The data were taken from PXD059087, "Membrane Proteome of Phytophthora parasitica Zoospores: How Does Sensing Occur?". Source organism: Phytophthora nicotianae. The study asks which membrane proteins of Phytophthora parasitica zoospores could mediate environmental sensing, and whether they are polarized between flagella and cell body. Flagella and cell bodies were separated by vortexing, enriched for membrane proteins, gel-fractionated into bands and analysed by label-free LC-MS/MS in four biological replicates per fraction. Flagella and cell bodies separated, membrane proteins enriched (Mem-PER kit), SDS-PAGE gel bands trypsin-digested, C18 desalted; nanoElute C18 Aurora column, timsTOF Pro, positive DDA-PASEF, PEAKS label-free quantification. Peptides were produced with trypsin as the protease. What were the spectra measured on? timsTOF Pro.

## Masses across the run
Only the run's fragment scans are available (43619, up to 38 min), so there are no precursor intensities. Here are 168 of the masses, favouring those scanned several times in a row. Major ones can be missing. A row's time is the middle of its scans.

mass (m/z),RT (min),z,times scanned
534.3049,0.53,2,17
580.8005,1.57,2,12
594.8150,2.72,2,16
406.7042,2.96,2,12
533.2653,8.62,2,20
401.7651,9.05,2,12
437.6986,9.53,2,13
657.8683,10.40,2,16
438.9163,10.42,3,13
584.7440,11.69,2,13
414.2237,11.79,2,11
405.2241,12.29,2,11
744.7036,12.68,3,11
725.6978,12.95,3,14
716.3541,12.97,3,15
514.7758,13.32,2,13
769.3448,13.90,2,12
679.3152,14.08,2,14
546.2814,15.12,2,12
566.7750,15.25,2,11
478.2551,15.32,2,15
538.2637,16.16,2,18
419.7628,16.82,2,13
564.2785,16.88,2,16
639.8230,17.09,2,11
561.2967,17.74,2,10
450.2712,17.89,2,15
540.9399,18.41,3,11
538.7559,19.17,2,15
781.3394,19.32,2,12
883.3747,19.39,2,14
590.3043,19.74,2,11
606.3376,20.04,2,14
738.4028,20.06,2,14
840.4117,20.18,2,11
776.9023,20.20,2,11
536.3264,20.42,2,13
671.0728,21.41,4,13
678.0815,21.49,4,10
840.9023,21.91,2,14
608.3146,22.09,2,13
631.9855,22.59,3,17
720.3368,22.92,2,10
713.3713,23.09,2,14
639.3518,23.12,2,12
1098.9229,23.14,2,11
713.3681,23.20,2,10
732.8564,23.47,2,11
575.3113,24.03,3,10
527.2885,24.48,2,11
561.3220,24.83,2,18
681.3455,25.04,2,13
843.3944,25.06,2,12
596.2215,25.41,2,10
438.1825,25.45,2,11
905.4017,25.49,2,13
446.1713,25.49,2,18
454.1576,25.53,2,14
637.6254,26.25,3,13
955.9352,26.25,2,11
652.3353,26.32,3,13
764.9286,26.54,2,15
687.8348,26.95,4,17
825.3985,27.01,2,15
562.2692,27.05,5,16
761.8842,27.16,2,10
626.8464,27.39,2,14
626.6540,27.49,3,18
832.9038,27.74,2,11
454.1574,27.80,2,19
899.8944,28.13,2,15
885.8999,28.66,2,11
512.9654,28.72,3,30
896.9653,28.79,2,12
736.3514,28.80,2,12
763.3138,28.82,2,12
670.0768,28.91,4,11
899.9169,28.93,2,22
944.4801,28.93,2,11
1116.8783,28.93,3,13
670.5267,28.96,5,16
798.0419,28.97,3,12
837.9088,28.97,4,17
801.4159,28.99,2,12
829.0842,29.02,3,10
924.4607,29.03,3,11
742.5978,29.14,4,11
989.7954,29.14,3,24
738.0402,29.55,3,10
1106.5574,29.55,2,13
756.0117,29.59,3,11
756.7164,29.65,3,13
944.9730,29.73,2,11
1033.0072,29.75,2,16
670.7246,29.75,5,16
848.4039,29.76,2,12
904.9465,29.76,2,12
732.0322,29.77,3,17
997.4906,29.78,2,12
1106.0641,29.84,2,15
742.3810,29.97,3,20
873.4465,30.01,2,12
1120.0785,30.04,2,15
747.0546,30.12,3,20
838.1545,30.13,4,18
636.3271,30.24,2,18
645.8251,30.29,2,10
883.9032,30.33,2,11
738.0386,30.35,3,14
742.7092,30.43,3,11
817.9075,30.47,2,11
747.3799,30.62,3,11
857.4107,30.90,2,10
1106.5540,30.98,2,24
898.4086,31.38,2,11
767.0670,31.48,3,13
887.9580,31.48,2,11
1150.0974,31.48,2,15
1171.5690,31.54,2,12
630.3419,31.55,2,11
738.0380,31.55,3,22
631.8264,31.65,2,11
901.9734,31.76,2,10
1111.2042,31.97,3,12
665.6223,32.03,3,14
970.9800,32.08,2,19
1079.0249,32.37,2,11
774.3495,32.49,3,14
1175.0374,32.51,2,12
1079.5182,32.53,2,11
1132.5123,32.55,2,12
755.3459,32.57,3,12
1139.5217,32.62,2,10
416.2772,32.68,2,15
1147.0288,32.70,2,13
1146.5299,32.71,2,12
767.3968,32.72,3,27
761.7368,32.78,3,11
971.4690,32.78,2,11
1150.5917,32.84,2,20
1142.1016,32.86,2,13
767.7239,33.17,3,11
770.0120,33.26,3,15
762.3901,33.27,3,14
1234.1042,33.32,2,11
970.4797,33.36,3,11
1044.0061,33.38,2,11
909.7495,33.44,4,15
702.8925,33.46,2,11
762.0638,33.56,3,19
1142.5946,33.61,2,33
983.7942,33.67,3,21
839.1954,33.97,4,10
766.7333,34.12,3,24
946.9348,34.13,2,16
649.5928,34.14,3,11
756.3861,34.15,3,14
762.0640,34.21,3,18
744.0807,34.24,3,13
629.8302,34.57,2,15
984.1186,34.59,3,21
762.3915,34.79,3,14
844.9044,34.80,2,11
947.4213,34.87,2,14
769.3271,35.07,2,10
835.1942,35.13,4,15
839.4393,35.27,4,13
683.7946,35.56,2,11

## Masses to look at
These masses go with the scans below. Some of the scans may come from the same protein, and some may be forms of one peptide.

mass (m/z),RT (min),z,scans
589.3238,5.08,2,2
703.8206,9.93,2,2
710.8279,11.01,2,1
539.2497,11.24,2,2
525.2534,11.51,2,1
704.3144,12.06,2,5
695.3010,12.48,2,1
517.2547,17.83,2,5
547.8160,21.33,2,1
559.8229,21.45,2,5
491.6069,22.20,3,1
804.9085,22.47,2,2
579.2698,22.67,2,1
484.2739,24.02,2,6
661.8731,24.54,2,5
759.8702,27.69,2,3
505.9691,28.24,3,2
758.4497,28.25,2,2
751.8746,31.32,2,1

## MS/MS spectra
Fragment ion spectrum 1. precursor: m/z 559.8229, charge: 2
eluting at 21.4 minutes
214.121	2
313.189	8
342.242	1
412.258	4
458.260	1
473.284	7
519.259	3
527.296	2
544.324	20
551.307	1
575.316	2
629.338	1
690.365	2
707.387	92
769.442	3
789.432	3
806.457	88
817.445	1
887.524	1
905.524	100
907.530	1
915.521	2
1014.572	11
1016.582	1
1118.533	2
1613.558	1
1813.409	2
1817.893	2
Likeliest peptide: NVVVYAANIR
ID confidence: secure
Protein: DUF4833 domain-containing protein (AM587_10017185, W2GP35)
Marked peaks: y4 at 473.284 | y5 at 544.324 | y6 at 707.387 | y7 at 806.457 | y8 at 905.524 | b2 at 214.121 | b3 at 313.189 | b4 at 412.258 | y5-NH3 at 527.296 | y6-NH3 at 690.365 | y7-NH3 at 789.432 | b6-NH3 at 629.338 | p-NH3++ at 551.307

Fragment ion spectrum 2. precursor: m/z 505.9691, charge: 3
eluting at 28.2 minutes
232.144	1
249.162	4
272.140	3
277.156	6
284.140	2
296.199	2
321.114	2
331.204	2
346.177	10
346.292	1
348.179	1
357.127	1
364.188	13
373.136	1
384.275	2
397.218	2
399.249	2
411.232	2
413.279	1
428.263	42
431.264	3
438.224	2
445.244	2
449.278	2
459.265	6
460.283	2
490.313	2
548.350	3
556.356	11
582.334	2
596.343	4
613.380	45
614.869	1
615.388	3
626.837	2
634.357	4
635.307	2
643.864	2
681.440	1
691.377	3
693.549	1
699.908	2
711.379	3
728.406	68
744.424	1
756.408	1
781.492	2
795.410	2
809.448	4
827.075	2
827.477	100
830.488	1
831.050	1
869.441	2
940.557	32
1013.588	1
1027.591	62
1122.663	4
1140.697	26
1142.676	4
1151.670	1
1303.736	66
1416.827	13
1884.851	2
Likeliest peptide: VIYLSIVDGKPVGR
ID confidence: secure
Protein: DUF4833 domain-containing protein (AM587_10017185, W2GP35)
Marked peaks: y2 at 232.144 | y3 at 331.204 | y4 at 428.263 | y5 at 556.356 | y6 at 613.380 | y7 at 728.406 | y8 at 827.477 | y9 at 940.557 | y10 at 1027.591 | y12 at 1303.736 | y13 at 1416.827 | y4-NH3 at 411.232 | y7-NH3 at 711.379 | y11-H2O at 1122.663 | y12-NH3++ at 643.864 | y13-H2O++ at 699.908 | int. IY-CO at 249.162 | int. IY at 277.156 | int. YLS-H2O at 346.177 | int. YLS at 364.188 | int. LSIV at 413.279

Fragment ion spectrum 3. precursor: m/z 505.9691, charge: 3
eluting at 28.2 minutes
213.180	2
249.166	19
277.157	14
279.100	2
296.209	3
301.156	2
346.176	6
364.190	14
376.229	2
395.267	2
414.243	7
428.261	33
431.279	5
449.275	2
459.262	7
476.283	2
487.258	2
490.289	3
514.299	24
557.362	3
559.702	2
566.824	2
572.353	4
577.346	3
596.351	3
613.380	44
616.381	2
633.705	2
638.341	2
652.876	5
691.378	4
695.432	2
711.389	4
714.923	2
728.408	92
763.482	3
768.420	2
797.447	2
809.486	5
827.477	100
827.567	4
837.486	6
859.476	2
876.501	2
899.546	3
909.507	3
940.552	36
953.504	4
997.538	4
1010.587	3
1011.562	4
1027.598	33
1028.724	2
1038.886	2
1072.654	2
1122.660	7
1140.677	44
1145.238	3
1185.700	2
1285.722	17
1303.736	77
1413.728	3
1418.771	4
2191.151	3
Same precursor as scan 2 and at about the same time. Recurring here: that scan's y4, y6, y7, y8, y9, y10 and y12.
Likeliest peptide: VIYLSIVDGKPVGR
ID confidence: secure
Protein: DUF4833 domain-containing protein (AM587_10017185, W2GP35)
Marked peaks: y4 at 428.261 | y6 at 613.380 | y7 at 728.408 | y8 at 827.477 | y8++ at 414.243 | y9 at 940.552 | y10 at 1027.598 | y10++ at 514.299 | y11 at 1140.677 | y12 at 1303.736 | b3 at 376.229 | b11 at 1185.700 | y6-NH3 at 596.351 | y7-NH3 at 711.389 | y11-H2O at 1122.660 | y12-H2O at 1285.722 | int. IY at 277.157 | int. YLS-H2O at 346.176 | int. YLS at 364.190

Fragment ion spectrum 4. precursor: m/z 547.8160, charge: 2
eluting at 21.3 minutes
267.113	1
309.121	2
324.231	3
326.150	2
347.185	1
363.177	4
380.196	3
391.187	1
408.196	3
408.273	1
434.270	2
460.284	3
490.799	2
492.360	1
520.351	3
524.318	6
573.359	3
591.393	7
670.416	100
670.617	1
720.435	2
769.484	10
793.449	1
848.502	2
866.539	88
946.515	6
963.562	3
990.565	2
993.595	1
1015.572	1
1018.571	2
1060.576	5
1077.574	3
Likeliest peptide: NNPVPLIAEK
ID confidence: secure
Protein: DUF4833 domain-containing protein (AM587_10017185, W2GP35)
Marked peaks: y4 at 460.284 | y5 at 573.359 | y6 at 670.416 | y7 at 769.484 | y8 at 866.539 | y9++ at 490.799 | b3 at 326.150 | y9-NH3 at 963.562 | b3-NH3 at 309.121 | b4-NH3 at 408.196 | int. PLI at 324.231 | int. PVPLI at 520.351 | int. PVPLIA at 591.393

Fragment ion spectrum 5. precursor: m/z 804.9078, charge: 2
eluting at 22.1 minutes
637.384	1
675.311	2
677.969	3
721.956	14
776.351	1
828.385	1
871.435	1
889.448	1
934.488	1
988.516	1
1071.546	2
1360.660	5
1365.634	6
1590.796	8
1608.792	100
Likeliest peptide: TFSTTHTIVFDDPK
ID confidence: probable
Protein: Methyltransferase domain-containing protein (L917_13279, W2KT87)
Marked peaks: y8 at 934.488 | y9 at 1071.546 | y12 at 1360.660 | b6 at 675.311 | b7 at 776.351 | b8 at 889.448 | b9 at 988.516 | b12 at 1365.634 | b8-H2O at 871.435 | p at 1608.792

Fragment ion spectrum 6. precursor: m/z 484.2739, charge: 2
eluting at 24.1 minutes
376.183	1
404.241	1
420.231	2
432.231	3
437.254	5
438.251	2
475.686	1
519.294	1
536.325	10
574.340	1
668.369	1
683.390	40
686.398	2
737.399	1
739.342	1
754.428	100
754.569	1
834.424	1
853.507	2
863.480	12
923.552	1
Likeliest peptide: NVAFVVYR
ID confidence: secure
Protein: DUF4833 domain-containing protein (AM587_10017185, W2GP35)
Marked peaks: y3 at 437.254 | y4 at 536.325 | y5 at 683.390 | y6 at 754.428 | y7 at 853.507 | b4 at 432.231 | y3-NH3 at 420.231 | y4-NH3 at 519.294 | y6-NH3 at 737.399

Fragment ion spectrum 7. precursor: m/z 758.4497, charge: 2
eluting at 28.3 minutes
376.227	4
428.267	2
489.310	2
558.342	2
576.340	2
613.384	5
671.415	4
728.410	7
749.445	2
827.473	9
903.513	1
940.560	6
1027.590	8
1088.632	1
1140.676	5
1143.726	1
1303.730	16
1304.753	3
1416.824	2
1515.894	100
Same neutral mass as scan 2, in a different charge state and at about the same time. Recurring here: that scan's y4, y6, y7, y8, y9, y10, y12 and y13.
Likeliest peptide: VIYLSIVDGKPVGR
ID confidence: secure
Protein: DUF4833 domain-containing protein (AM587_10017185, W2GP35)
Marked peaks: y4 at 428.267 | y6 at 613.384 | y7 at 728.410 | y8 at 827.473 | y9 at 940.560 | y10 at 1027.590 | y11 at 1140.676 | y12 at 1303.730 | y13 at 1416.824 | b3 at 376.227 | b4 at 489.310 | b5 at 576.340 | b8 at 903.513 | b10 at 1088.632 | b6-H2O at 671.415 | p-H2O++ at 749.445 | p at 1515.894

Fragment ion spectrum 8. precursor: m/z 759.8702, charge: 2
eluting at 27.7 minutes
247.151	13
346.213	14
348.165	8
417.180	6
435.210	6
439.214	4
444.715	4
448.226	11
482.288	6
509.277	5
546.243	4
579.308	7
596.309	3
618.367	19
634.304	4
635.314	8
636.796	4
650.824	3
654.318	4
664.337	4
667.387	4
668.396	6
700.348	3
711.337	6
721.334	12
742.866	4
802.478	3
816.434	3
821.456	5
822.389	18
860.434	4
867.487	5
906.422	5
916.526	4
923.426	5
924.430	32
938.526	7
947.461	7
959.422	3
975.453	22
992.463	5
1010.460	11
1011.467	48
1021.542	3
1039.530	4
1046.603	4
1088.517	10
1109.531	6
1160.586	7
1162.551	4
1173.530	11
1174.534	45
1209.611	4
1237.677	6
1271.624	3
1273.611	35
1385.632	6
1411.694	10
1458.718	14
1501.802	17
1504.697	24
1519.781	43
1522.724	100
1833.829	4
Likeliest peptide: VFVYSTTSWGM[+15.9949]PK
ID confidence: probable
Protein: DUF4833 domain-containing protein (AM587_10017185, W2GP35)
Marked peaks: y4 at 448.226 | y5 at 634.304 | y6 at 721.334 | y7 at 822.389 | y8 at 923.426 | y9 at 1010.460 | y10 at 1173.530 | y11++ at 636.796 | b3 at 346.213 | b4 at 509.277 | b5 at 596.309 | y9-H2O at 992.463 | y10-CH4SO at 1109.531

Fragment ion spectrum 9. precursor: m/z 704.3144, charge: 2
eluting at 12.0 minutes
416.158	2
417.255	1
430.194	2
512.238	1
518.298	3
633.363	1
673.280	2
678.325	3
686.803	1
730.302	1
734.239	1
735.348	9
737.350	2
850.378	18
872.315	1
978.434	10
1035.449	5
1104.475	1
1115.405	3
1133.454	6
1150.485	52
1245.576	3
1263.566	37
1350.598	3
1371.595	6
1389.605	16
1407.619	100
Likeliest peptide: GSIN[+0.9840]GQDGC[+57.0215]TLER
ID confidence: secure
Protein: DUF4833 domain-containing protein (AM587_10017185, W2GP35)
Marked peaks: y4 at 518.298 | y5 at 678.325 | y6 at 735.348 | y7 at 850.378 | y8 at 978.434 | y9 at 1035.449 | y10 at 1150.485 | y11 at 1263.566 | y12 at 1350.598 | b5 at 430.194 | b7 at 673.280 | b8 at 730.302 | b11 at 1104.475 | y10-NH3 at 1133.454 | b9-H2O at 872.315 | p at 1407.619

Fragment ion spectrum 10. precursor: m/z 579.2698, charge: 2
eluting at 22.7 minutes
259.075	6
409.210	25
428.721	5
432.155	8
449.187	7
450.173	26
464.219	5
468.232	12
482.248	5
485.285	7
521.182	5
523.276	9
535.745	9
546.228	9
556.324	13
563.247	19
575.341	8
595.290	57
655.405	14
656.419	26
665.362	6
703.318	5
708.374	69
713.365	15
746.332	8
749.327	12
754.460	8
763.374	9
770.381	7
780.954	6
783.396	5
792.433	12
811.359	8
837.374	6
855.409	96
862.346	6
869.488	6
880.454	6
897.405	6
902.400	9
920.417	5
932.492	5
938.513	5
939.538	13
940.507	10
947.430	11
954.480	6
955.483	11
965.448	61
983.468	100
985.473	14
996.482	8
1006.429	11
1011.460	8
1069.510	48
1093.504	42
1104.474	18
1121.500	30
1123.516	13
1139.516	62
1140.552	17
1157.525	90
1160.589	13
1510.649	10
Likeliest peptide: SSQM[+15.9949]IWFDK
ID confidence: secure
Protein: Methyltransferase domain-containing protein (L917_13279, W2KT87)
Marked peaks: y3 at 409.210 | y4 at 595.290 | y5 at 708.374 | y6 at 855.409 | y7 at 983.468 | b4 at 450.173 | b5 at 563.247 | b6 at 749.327 | y7-H2O at 965.448 | b4-H2O at 432.155 | b5-NH3 at 546.228 | b8-CH4SO at 947.430 | p at 1157.525

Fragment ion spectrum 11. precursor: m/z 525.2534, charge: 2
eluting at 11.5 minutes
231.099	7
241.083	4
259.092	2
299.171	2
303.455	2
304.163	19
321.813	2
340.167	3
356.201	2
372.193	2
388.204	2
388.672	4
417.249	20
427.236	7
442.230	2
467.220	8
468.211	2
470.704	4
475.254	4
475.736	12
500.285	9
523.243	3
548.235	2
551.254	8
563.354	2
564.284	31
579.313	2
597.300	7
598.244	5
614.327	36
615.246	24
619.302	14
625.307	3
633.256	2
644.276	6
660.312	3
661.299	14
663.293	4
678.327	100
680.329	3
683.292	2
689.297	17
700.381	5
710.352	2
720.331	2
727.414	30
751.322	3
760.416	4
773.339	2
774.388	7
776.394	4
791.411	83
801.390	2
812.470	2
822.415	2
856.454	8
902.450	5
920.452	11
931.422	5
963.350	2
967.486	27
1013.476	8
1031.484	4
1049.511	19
Likeliest peptide: EELNM[+15.9949]IER
ID confidence: secure
Protein: DUF4833 domain-containing protein (AM587_10017185, W2GP35)
Marked peaks: y2 at 304.163 | y3 at 417.249 | y4 at 564.284 | y5 at 678.327 | y6 at 791.411 | y7 at 920.452 | b2 at 259.092 | b5 at 633.256 | y4-CH4SO at 500.285 | y5-CH4SO at 614.327 | y5-H2O at 660.312 | y5-NH3 at 661.299 | y6-CH4SO at 727.414 | y6-NH3 at 774.388 | y7-CH4SO at 856.454 | y7-H2O at 902.450 | b2-H2O at 241.083 | b4-H2O at 468.211 | b5-H2O at 615.246 | a2 at 231.099

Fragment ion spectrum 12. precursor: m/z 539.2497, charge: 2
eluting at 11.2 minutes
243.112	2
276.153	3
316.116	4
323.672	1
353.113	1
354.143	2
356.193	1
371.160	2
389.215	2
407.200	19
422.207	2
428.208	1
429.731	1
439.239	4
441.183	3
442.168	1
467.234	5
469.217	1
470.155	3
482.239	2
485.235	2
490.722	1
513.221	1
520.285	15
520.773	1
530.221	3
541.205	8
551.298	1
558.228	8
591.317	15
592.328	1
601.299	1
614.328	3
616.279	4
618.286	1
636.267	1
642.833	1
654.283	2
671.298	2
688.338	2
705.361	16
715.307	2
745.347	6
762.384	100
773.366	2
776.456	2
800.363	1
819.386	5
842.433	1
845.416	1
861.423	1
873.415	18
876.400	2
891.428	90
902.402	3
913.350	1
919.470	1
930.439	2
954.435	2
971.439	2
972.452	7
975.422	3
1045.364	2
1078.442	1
Likeliest peptide: DAEGNAIMEK
ID confidence: secure
Protein: DUF4833 domain-containing protein (AM587_10017185, W2GP35)
Marked peaks: y2 at 276.153 | y3 at 407.200 | y4 at 520.285 | y5 at 591.317 | y6 at 705.361 | y7 at 762.384 | y8 at 891.428 | b3 at 316.116 | b7 at 671.298 | y6-NH3 at 688.338 | y7-NH3 at 745.347 | y8-H2O at 873.415 | b5-NH3 at 470.155 | b7-NH3 at 654.283 | int. GNA at 243.112 | int. GNAI at 356.193

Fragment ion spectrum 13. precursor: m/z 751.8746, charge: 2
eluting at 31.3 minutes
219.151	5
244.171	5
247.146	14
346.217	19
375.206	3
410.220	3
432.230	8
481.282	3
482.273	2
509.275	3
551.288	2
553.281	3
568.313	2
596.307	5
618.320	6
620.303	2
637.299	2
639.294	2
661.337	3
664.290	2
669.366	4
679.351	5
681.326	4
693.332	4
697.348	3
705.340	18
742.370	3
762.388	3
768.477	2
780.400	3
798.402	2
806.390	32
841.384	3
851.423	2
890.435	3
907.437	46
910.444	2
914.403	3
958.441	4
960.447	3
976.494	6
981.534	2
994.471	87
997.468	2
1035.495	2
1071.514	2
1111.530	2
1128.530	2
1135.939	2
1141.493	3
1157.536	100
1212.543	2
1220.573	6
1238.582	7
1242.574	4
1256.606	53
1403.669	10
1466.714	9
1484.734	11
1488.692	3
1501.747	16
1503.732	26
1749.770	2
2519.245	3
Against scan 8, this peptide measures about 15.99 Da lighter. Recurring here: scan 8's b3, b4 and b5. Moved by the same mass: scan 8's y4 to 432.230, y6 to 705.340, y7 to 806.390, y8 to 907.437, y9 to 994.471.
Likeliest peptide: VFVYSTTSWGMPK
ID confidence: secure
Protein: DUF4833 domain-containing protein (AM587_10017185, W2GP35)
Marked peaks: y3 at 375.206 | y4 at 432.230 | y6 at 705.340 | y7 at 806.390 | y8 at 907.437 | y9 at 994.471 | y10 at 1157.536 | y11 at 1256.606 | y12 at 1403.669 | b2 at 247.146 | b3 at 346.217 | b4 at 509.275 | b5 at 596.307 | b6 at 697.348 | b7 at 798.402 | b9 at 1071.514 | b10 at 1128.530 | y11-H2O at 1238.582 | y12-H2O++ at 693.332 | b6-H2O at 679.351 | b7-H2O at 780.400 | a2 at 219.151 | a4 at 481.282 | a5 at 568.313 | a6 at 669.366

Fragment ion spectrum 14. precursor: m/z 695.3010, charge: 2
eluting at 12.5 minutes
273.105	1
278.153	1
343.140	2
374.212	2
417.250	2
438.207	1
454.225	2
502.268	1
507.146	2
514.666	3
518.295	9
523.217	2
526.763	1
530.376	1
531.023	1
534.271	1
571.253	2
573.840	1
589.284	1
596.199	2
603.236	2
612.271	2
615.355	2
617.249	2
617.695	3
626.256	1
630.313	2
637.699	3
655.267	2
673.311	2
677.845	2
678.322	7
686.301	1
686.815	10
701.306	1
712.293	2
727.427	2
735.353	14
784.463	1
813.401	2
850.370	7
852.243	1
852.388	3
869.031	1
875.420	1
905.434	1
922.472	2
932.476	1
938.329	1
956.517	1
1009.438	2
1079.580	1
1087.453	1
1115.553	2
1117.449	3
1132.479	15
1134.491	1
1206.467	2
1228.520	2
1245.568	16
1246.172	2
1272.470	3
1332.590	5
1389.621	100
Likeliest peptide: GSIN[-17.0265]GQDGC[+57.0215]TLER
ID confidence: outside chance
Next best: GSINGQ[-17.0265]DGC[+57.0215]TLER - outside chance
Same sequence; the site is what is uncertain.
Protein: DUF4833 domain-containing protein (AM587_10017185, W2GP35), if the peptide is right
Marked peaks (first sequence): y3 at 417.250 | y4 at 518.295 | y5 at 678.322 | y6 at 735.353 | y7 at 850.370 | y10 at 1132.479 | y11 at 1245.568 | y12 at 1332.590 | b7 at 655.267 | b8 at 712.293 | y11-NH3 at 1228.520 | b6-NH3 at 523.217 | p-H2O++ at 686.301 | p at 1389.621

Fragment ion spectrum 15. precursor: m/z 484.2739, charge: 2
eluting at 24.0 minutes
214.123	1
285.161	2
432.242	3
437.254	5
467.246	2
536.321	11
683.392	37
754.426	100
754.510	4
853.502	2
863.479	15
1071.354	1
The same precursor as scan 6 and at about the same time. Recurring here: scan 6's y3, y4, y5, y6 and y7.
Likeliest peptide: NVAFVVYR
ID confidence: secure
Protein: DUF4833 domain-containing protein (AM587_10017185, W2GP35)
Marked peaks: y3 at 437.254 | y4 at 536.321 | y5 at 683.392 | y6 at 754.426 | y7 at 853.502 | b2 at 214.123 | b3 at 285.161

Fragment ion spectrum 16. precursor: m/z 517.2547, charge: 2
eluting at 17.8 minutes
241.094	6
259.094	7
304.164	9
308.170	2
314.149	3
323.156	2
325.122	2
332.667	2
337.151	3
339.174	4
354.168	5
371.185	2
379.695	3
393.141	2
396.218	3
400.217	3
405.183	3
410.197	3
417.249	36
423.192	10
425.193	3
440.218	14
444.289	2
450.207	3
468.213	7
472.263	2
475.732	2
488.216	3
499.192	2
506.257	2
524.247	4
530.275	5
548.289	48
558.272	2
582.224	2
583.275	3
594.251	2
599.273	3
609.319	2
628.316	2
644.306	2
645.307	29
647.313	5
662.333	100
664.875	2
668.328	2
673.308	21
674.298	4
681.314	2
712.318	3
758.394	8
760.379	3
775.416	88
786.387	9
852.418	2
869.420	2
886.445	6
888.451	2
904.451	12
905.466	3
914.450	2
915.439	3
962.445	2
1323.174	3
Compared with scan 11, the neutral mass is about 16.00 Da lighter. Recurring here: scan 11's b2, y2 and y3. Moved by the same mass: scan 11's y4 to 548.289, y5 to 662.333, y6 to 775.416, y7 to 904.451.
Likeliest peptide: EELNMIER
ID confidence: secure
Protein: DUF4833 domain-containing protein (AM587_10017185, W2GP35)
Marked peaks: y2 at 304.164 | y3 at 417.249 | y4 at 548.289 | y5 at 662.333 | y6 at 775.416 | y7 at 904.451 | b2 at 259.094 | y3-NH3 at 400.217 | y4-H2O at 530.275 | y5-NH3 at 645.307 | y5-NH3++ at 323.156 | y6-NH3 at 758.394 | y6-NH3++ at 379.695 | y7-H2O at 886.445 | b3-H2O at 354.168 | b4-H2O at 468.213 | int. LNMI at 472.263

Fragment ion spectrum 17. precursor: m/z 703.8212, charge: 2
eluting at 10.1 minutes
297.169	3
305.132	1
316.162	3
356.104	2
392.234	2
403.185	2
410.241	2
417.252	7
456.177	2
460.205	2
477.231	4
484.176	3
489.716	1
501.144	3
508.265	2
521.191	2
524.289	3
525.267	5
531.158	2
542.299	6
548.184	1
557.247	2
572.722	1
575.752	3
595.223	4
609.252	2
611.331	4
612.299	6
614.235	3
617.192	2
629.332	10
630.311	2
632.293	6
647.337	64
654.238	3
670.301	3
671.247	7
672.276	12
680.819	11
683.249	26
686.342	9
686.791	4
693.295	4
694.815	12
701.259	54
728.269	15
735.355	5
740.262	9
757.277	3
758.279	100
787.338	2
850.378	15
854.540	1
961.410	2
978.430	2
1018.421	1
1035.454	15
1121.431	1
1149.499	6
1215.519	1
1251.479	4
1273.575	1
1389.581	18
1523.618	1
Compared with scan 9, this peptide measures about 0.99 Da lighter. Recurring here: that scan's y6, y7, y8 and y9. Moved by the same mass: that scan's y10 to 1149.499.
Likeliest peptide: GSINGQDGC[+57.0215]TLER
ID confidence: probable
Protein: DUF4833 domain-containing protein (AM587_10017185, W2GP35)
Marked peaks: y3 at 417.252 | y6 at 735.355 | y7 at 850.378 | y8 at 978.430 | y8++ at 489.716 | y9 at 1035.454 | y10 at 1149.499 | y8-NH3 at 961.410 | y9-NH3 at 1018.421 | p-H2O++ at 694.815

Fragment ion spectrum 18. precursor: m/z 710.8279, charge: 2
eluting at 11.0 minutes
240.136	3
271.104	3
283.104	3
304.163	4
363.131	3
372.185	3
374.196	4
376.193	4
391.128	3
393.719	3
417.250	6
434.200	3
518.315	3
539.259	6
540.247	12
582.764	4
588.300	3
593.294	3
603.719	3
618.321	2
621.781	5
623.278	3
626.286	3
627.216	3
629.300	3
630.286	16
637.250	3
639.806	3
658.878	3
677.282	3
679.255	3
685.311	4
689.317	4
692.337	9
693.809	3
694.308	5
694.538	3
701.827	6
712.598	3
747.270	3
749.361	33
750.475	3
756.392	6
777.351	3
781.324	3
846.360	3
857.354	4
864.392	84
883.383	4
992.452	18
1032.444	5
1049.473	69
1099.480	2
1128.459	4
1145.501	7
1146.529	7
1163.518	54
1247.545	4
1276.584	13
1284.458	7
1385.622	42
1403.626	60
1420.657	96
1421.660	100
Relative to scan 17, the neutral mass is about 14.01 Da heavier. Shared peaks include that scan's y3. Shifted by that mass: scan 17's y6 to 749.361, y7 to 864.392, y8 to 992.452, y9 to 1049.473, y10 to 1163.518.
Likeliest peptide: GSINGQDGC[+71.0371]TLER
ID confidence: favoured
Protein: DUF4833 domain-containing protein (AM587_10017185, W2GP35), if the peptide is right
Marked peaks: y2 at 304.163 | y3 at 417.250 | y5 at 692.337 | y6 at 749.361 | y7 at 864.392 | y8 at 992.452 | y9 at 1049.473 | y10 at 1163.518 | y11 at 1276.584 | b4 at 372.185 | y9-NH3 at 1032.444 | y10-H2O at 1145.501 | y11-NH3++ at 630.286 | b3-H2O at 240.136 | b6-H2O at 539.259 | b6-NH3 at 540.247 | b11-H2O at 1099.480 | p-H2O++ at 701.827 | p at 1420.657 | p iso1 at 1421.660

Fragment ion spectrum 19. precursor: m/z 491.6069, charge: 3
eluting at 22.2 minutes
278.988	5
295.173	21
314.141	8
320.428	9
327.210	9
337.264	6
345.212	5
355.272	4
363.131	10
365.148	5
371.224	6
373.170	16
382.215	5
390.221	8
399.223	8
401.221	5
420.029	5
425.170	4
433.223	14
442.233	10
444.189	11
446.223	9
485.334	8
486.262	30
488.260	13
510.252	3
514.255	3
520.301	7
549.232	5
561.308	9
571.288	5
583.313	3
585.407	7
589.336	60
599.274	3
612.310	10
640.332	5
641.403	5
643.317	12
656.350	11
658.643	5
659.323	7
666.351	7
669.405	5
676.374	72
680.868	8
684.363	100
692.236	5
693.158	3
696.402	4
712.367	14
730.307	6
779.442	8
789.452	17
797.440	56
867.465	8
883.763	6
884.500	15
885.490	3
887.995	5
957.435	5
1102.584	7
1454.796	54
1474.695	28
Likeliest peptide: LKEDPTLSPFTPK
ID confidence: secure
Protein: Methyltransferase domain-containing protein (L917_13279, W2KT87)
Marked peaks: y3 at 345.212 | y5 at 589.336 | y5++ at 295.173 | y6 at 676.374 | y7 at 789.452 | y10 at 1102.584 | b3 at 371.224 | b4 at 486.262 | b5 at 583.313 | b6 at 684.363 | b7 at 797.440 | b7++ at 399.223 | b6-H2O at 666.351 | b7-H2O at 779.442 | b7-H2O++ at 390.221

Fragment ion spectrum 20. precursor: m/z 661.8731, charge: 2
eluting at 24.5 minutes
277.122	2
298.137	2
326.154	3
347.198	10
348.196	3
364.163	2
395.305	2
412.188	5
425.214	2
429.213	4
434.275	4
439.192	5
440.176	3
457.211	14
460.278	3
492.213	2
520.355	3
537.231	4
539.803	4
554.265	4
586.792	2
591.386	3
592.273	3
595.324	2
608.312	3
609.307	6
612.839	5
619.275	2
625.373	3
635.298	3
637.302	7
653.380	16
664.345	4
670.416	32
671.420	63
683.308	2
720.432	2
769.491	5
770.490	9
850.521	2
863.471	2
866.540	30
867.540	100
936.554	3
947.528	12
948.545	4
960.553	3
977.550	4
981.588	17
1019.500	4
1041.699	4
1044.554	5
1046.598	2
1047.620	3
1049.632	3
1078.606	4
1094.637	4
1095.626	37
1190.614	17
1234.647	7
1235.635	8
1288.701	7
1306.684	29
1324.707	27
Compared with scan 4, this peptide measures about 228.11 Da heavier. Shared peaks include that scan's y4, y6, y7 and y8. Shifted by that mass: scan 4's b3 to 554.265 (b5 here).
Likeliest peptide: VENNPVPLIAEK
ID confidence: secure
Protein: DUF4833 domain-containing protein (AM587_10017185, W2GP35)
Marked peaks: y3 at 347.198 | y4 at 460.278 | y6 at 670.416 | y7 at 769.491 | y8 at 866.540 | y10 at 1094.637 | b4 at 457.211 | b5 at 554.265 | b8 at 863.471 | b4-H2O at 439.192 | b4-NH3 at 440.176 | b5-NH3 at 537.231 | a4 at 429.213 | int. PVPLI at 520.355

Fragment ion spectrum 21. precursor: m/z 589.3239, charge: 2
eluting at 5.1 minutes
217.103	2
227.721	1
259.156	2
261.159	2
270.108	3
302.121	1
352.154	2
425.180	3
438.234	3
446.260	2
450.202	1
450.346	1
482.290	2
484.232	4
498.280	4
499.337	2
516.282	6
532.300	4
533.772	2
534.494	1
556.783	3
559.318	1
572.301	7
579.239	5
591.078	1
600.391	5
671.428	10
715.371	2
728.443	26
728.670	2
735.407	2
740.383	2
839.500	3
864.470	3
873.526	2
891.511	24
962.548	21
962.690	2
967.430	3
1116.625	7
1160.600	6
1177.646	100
Likeliest peptide: NTAYGATVKPR
ID confidence: secure
Protein: DUF4833 domain-containing protein (AM587_10017185, W2GP35)
Marked peaks: y4 at 499.337 | y5 at 600.391 | y6 at 671.428 | y7 at 728.443 | y8 at 891.511 | y8++ at 446.260 | y9 at 962.548 | y10++ at 532.300 | b4 at 450.202 | b3-NH3 at 270.108 | p at 1177.646

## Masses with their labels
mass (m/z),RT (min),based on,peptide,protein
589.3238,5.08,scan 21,NTAYGATVKPR,DUF4833 domain-containing protein (W2GP35)
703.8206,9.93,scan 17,GSINGQDGC[+57.0215]TLER,DUF4833 domain-containing protein (W2GP35)
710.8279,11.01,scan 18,GSINGQDGC[+71.0371]TLER (uncertain),"DUF4833 domain-containing protein (W2GP35), if the peptide is right"
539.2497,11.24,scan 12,DAEGNAIMEK,DUF4833 domain-containing protein (W2GP35)
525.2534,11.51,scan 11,EELNM[+15.9949]IER,DUF4833 domain-containing protein (W2GP35)
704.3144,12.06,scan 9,GSIN[+0.9840]GQDGC[+57.0215]TLER,DUF4833 domain-containing protein (W2GP35)
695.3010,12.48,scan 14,GSIN[-17.0265]GQDGC[+57.0215]TLER (only a guess),"DUF4833 domain-containing protein (W2GP35), if the peptide is right"
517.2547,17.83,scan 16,EELNMIER,DUF4833 domain-containing protein (W2GP35)
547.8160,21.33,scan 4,NNPVPLIAEK,DUF4833 domain-containing protein (W2GP35)
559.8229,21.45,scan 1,NVVVYAANIR,DUF4833 domain-containing protein (W2GP35)
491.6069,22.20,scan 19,LKEDPTLSPFTPK,Methyltransferase domain-containing protein (W2KT87)
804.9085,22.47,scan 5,TFSTTHTIVFDDPK,Methyltransferase domain-containing protein (W2KT87)
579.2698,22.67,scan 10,SSQM[+15.9949]IWFDK,Methyltransferase domain-containing protein (W2KT87)
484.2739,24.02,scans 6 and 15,NVAFVVYR,DUF4833 domain-containing protein (W2GP35)
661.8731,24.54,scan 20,VENNPVPLIAEK,DUF4833 domain-containing protein (W2GP35)
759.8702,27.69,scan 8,VFVYSTTSWGM[+15.9949]PK,DUF4833 domain-containing protein (W2GP35)
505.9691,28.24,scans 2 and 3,VIYLSIVDGKPVGR,DUF4833 domain-containing protein (W2GP35)
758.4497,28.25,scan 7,VIYLSIVDGKPVGR,DUF4833 domain-containing protein (W2GP35)
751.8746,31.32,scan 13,VFVYSTTSWGMPK,DUF4833 domain-containing protein (W2GP35)

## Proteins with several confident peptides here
- Scans 1, 2, 3, 4, 6, 7, 8, 9, 11, 12, 13, 15, 16, 17, 20 and 21: 10 peptides of DUF4833 domain-containing protein (AM587_10017185, W2GP35). These scans cover residues 8-19, 23-30, 35-44, 70-88, 106-145 and 155-164 of its 167 residues. Scans 14 and 18 may belong here too.
- Scans 5, 10 and 19: 3 peptides of Methyltransferase domain-containing protein (L917_13279, W2KT87). These scans cover residues 102-114, 174-182 and 225-238 of its 310 residues.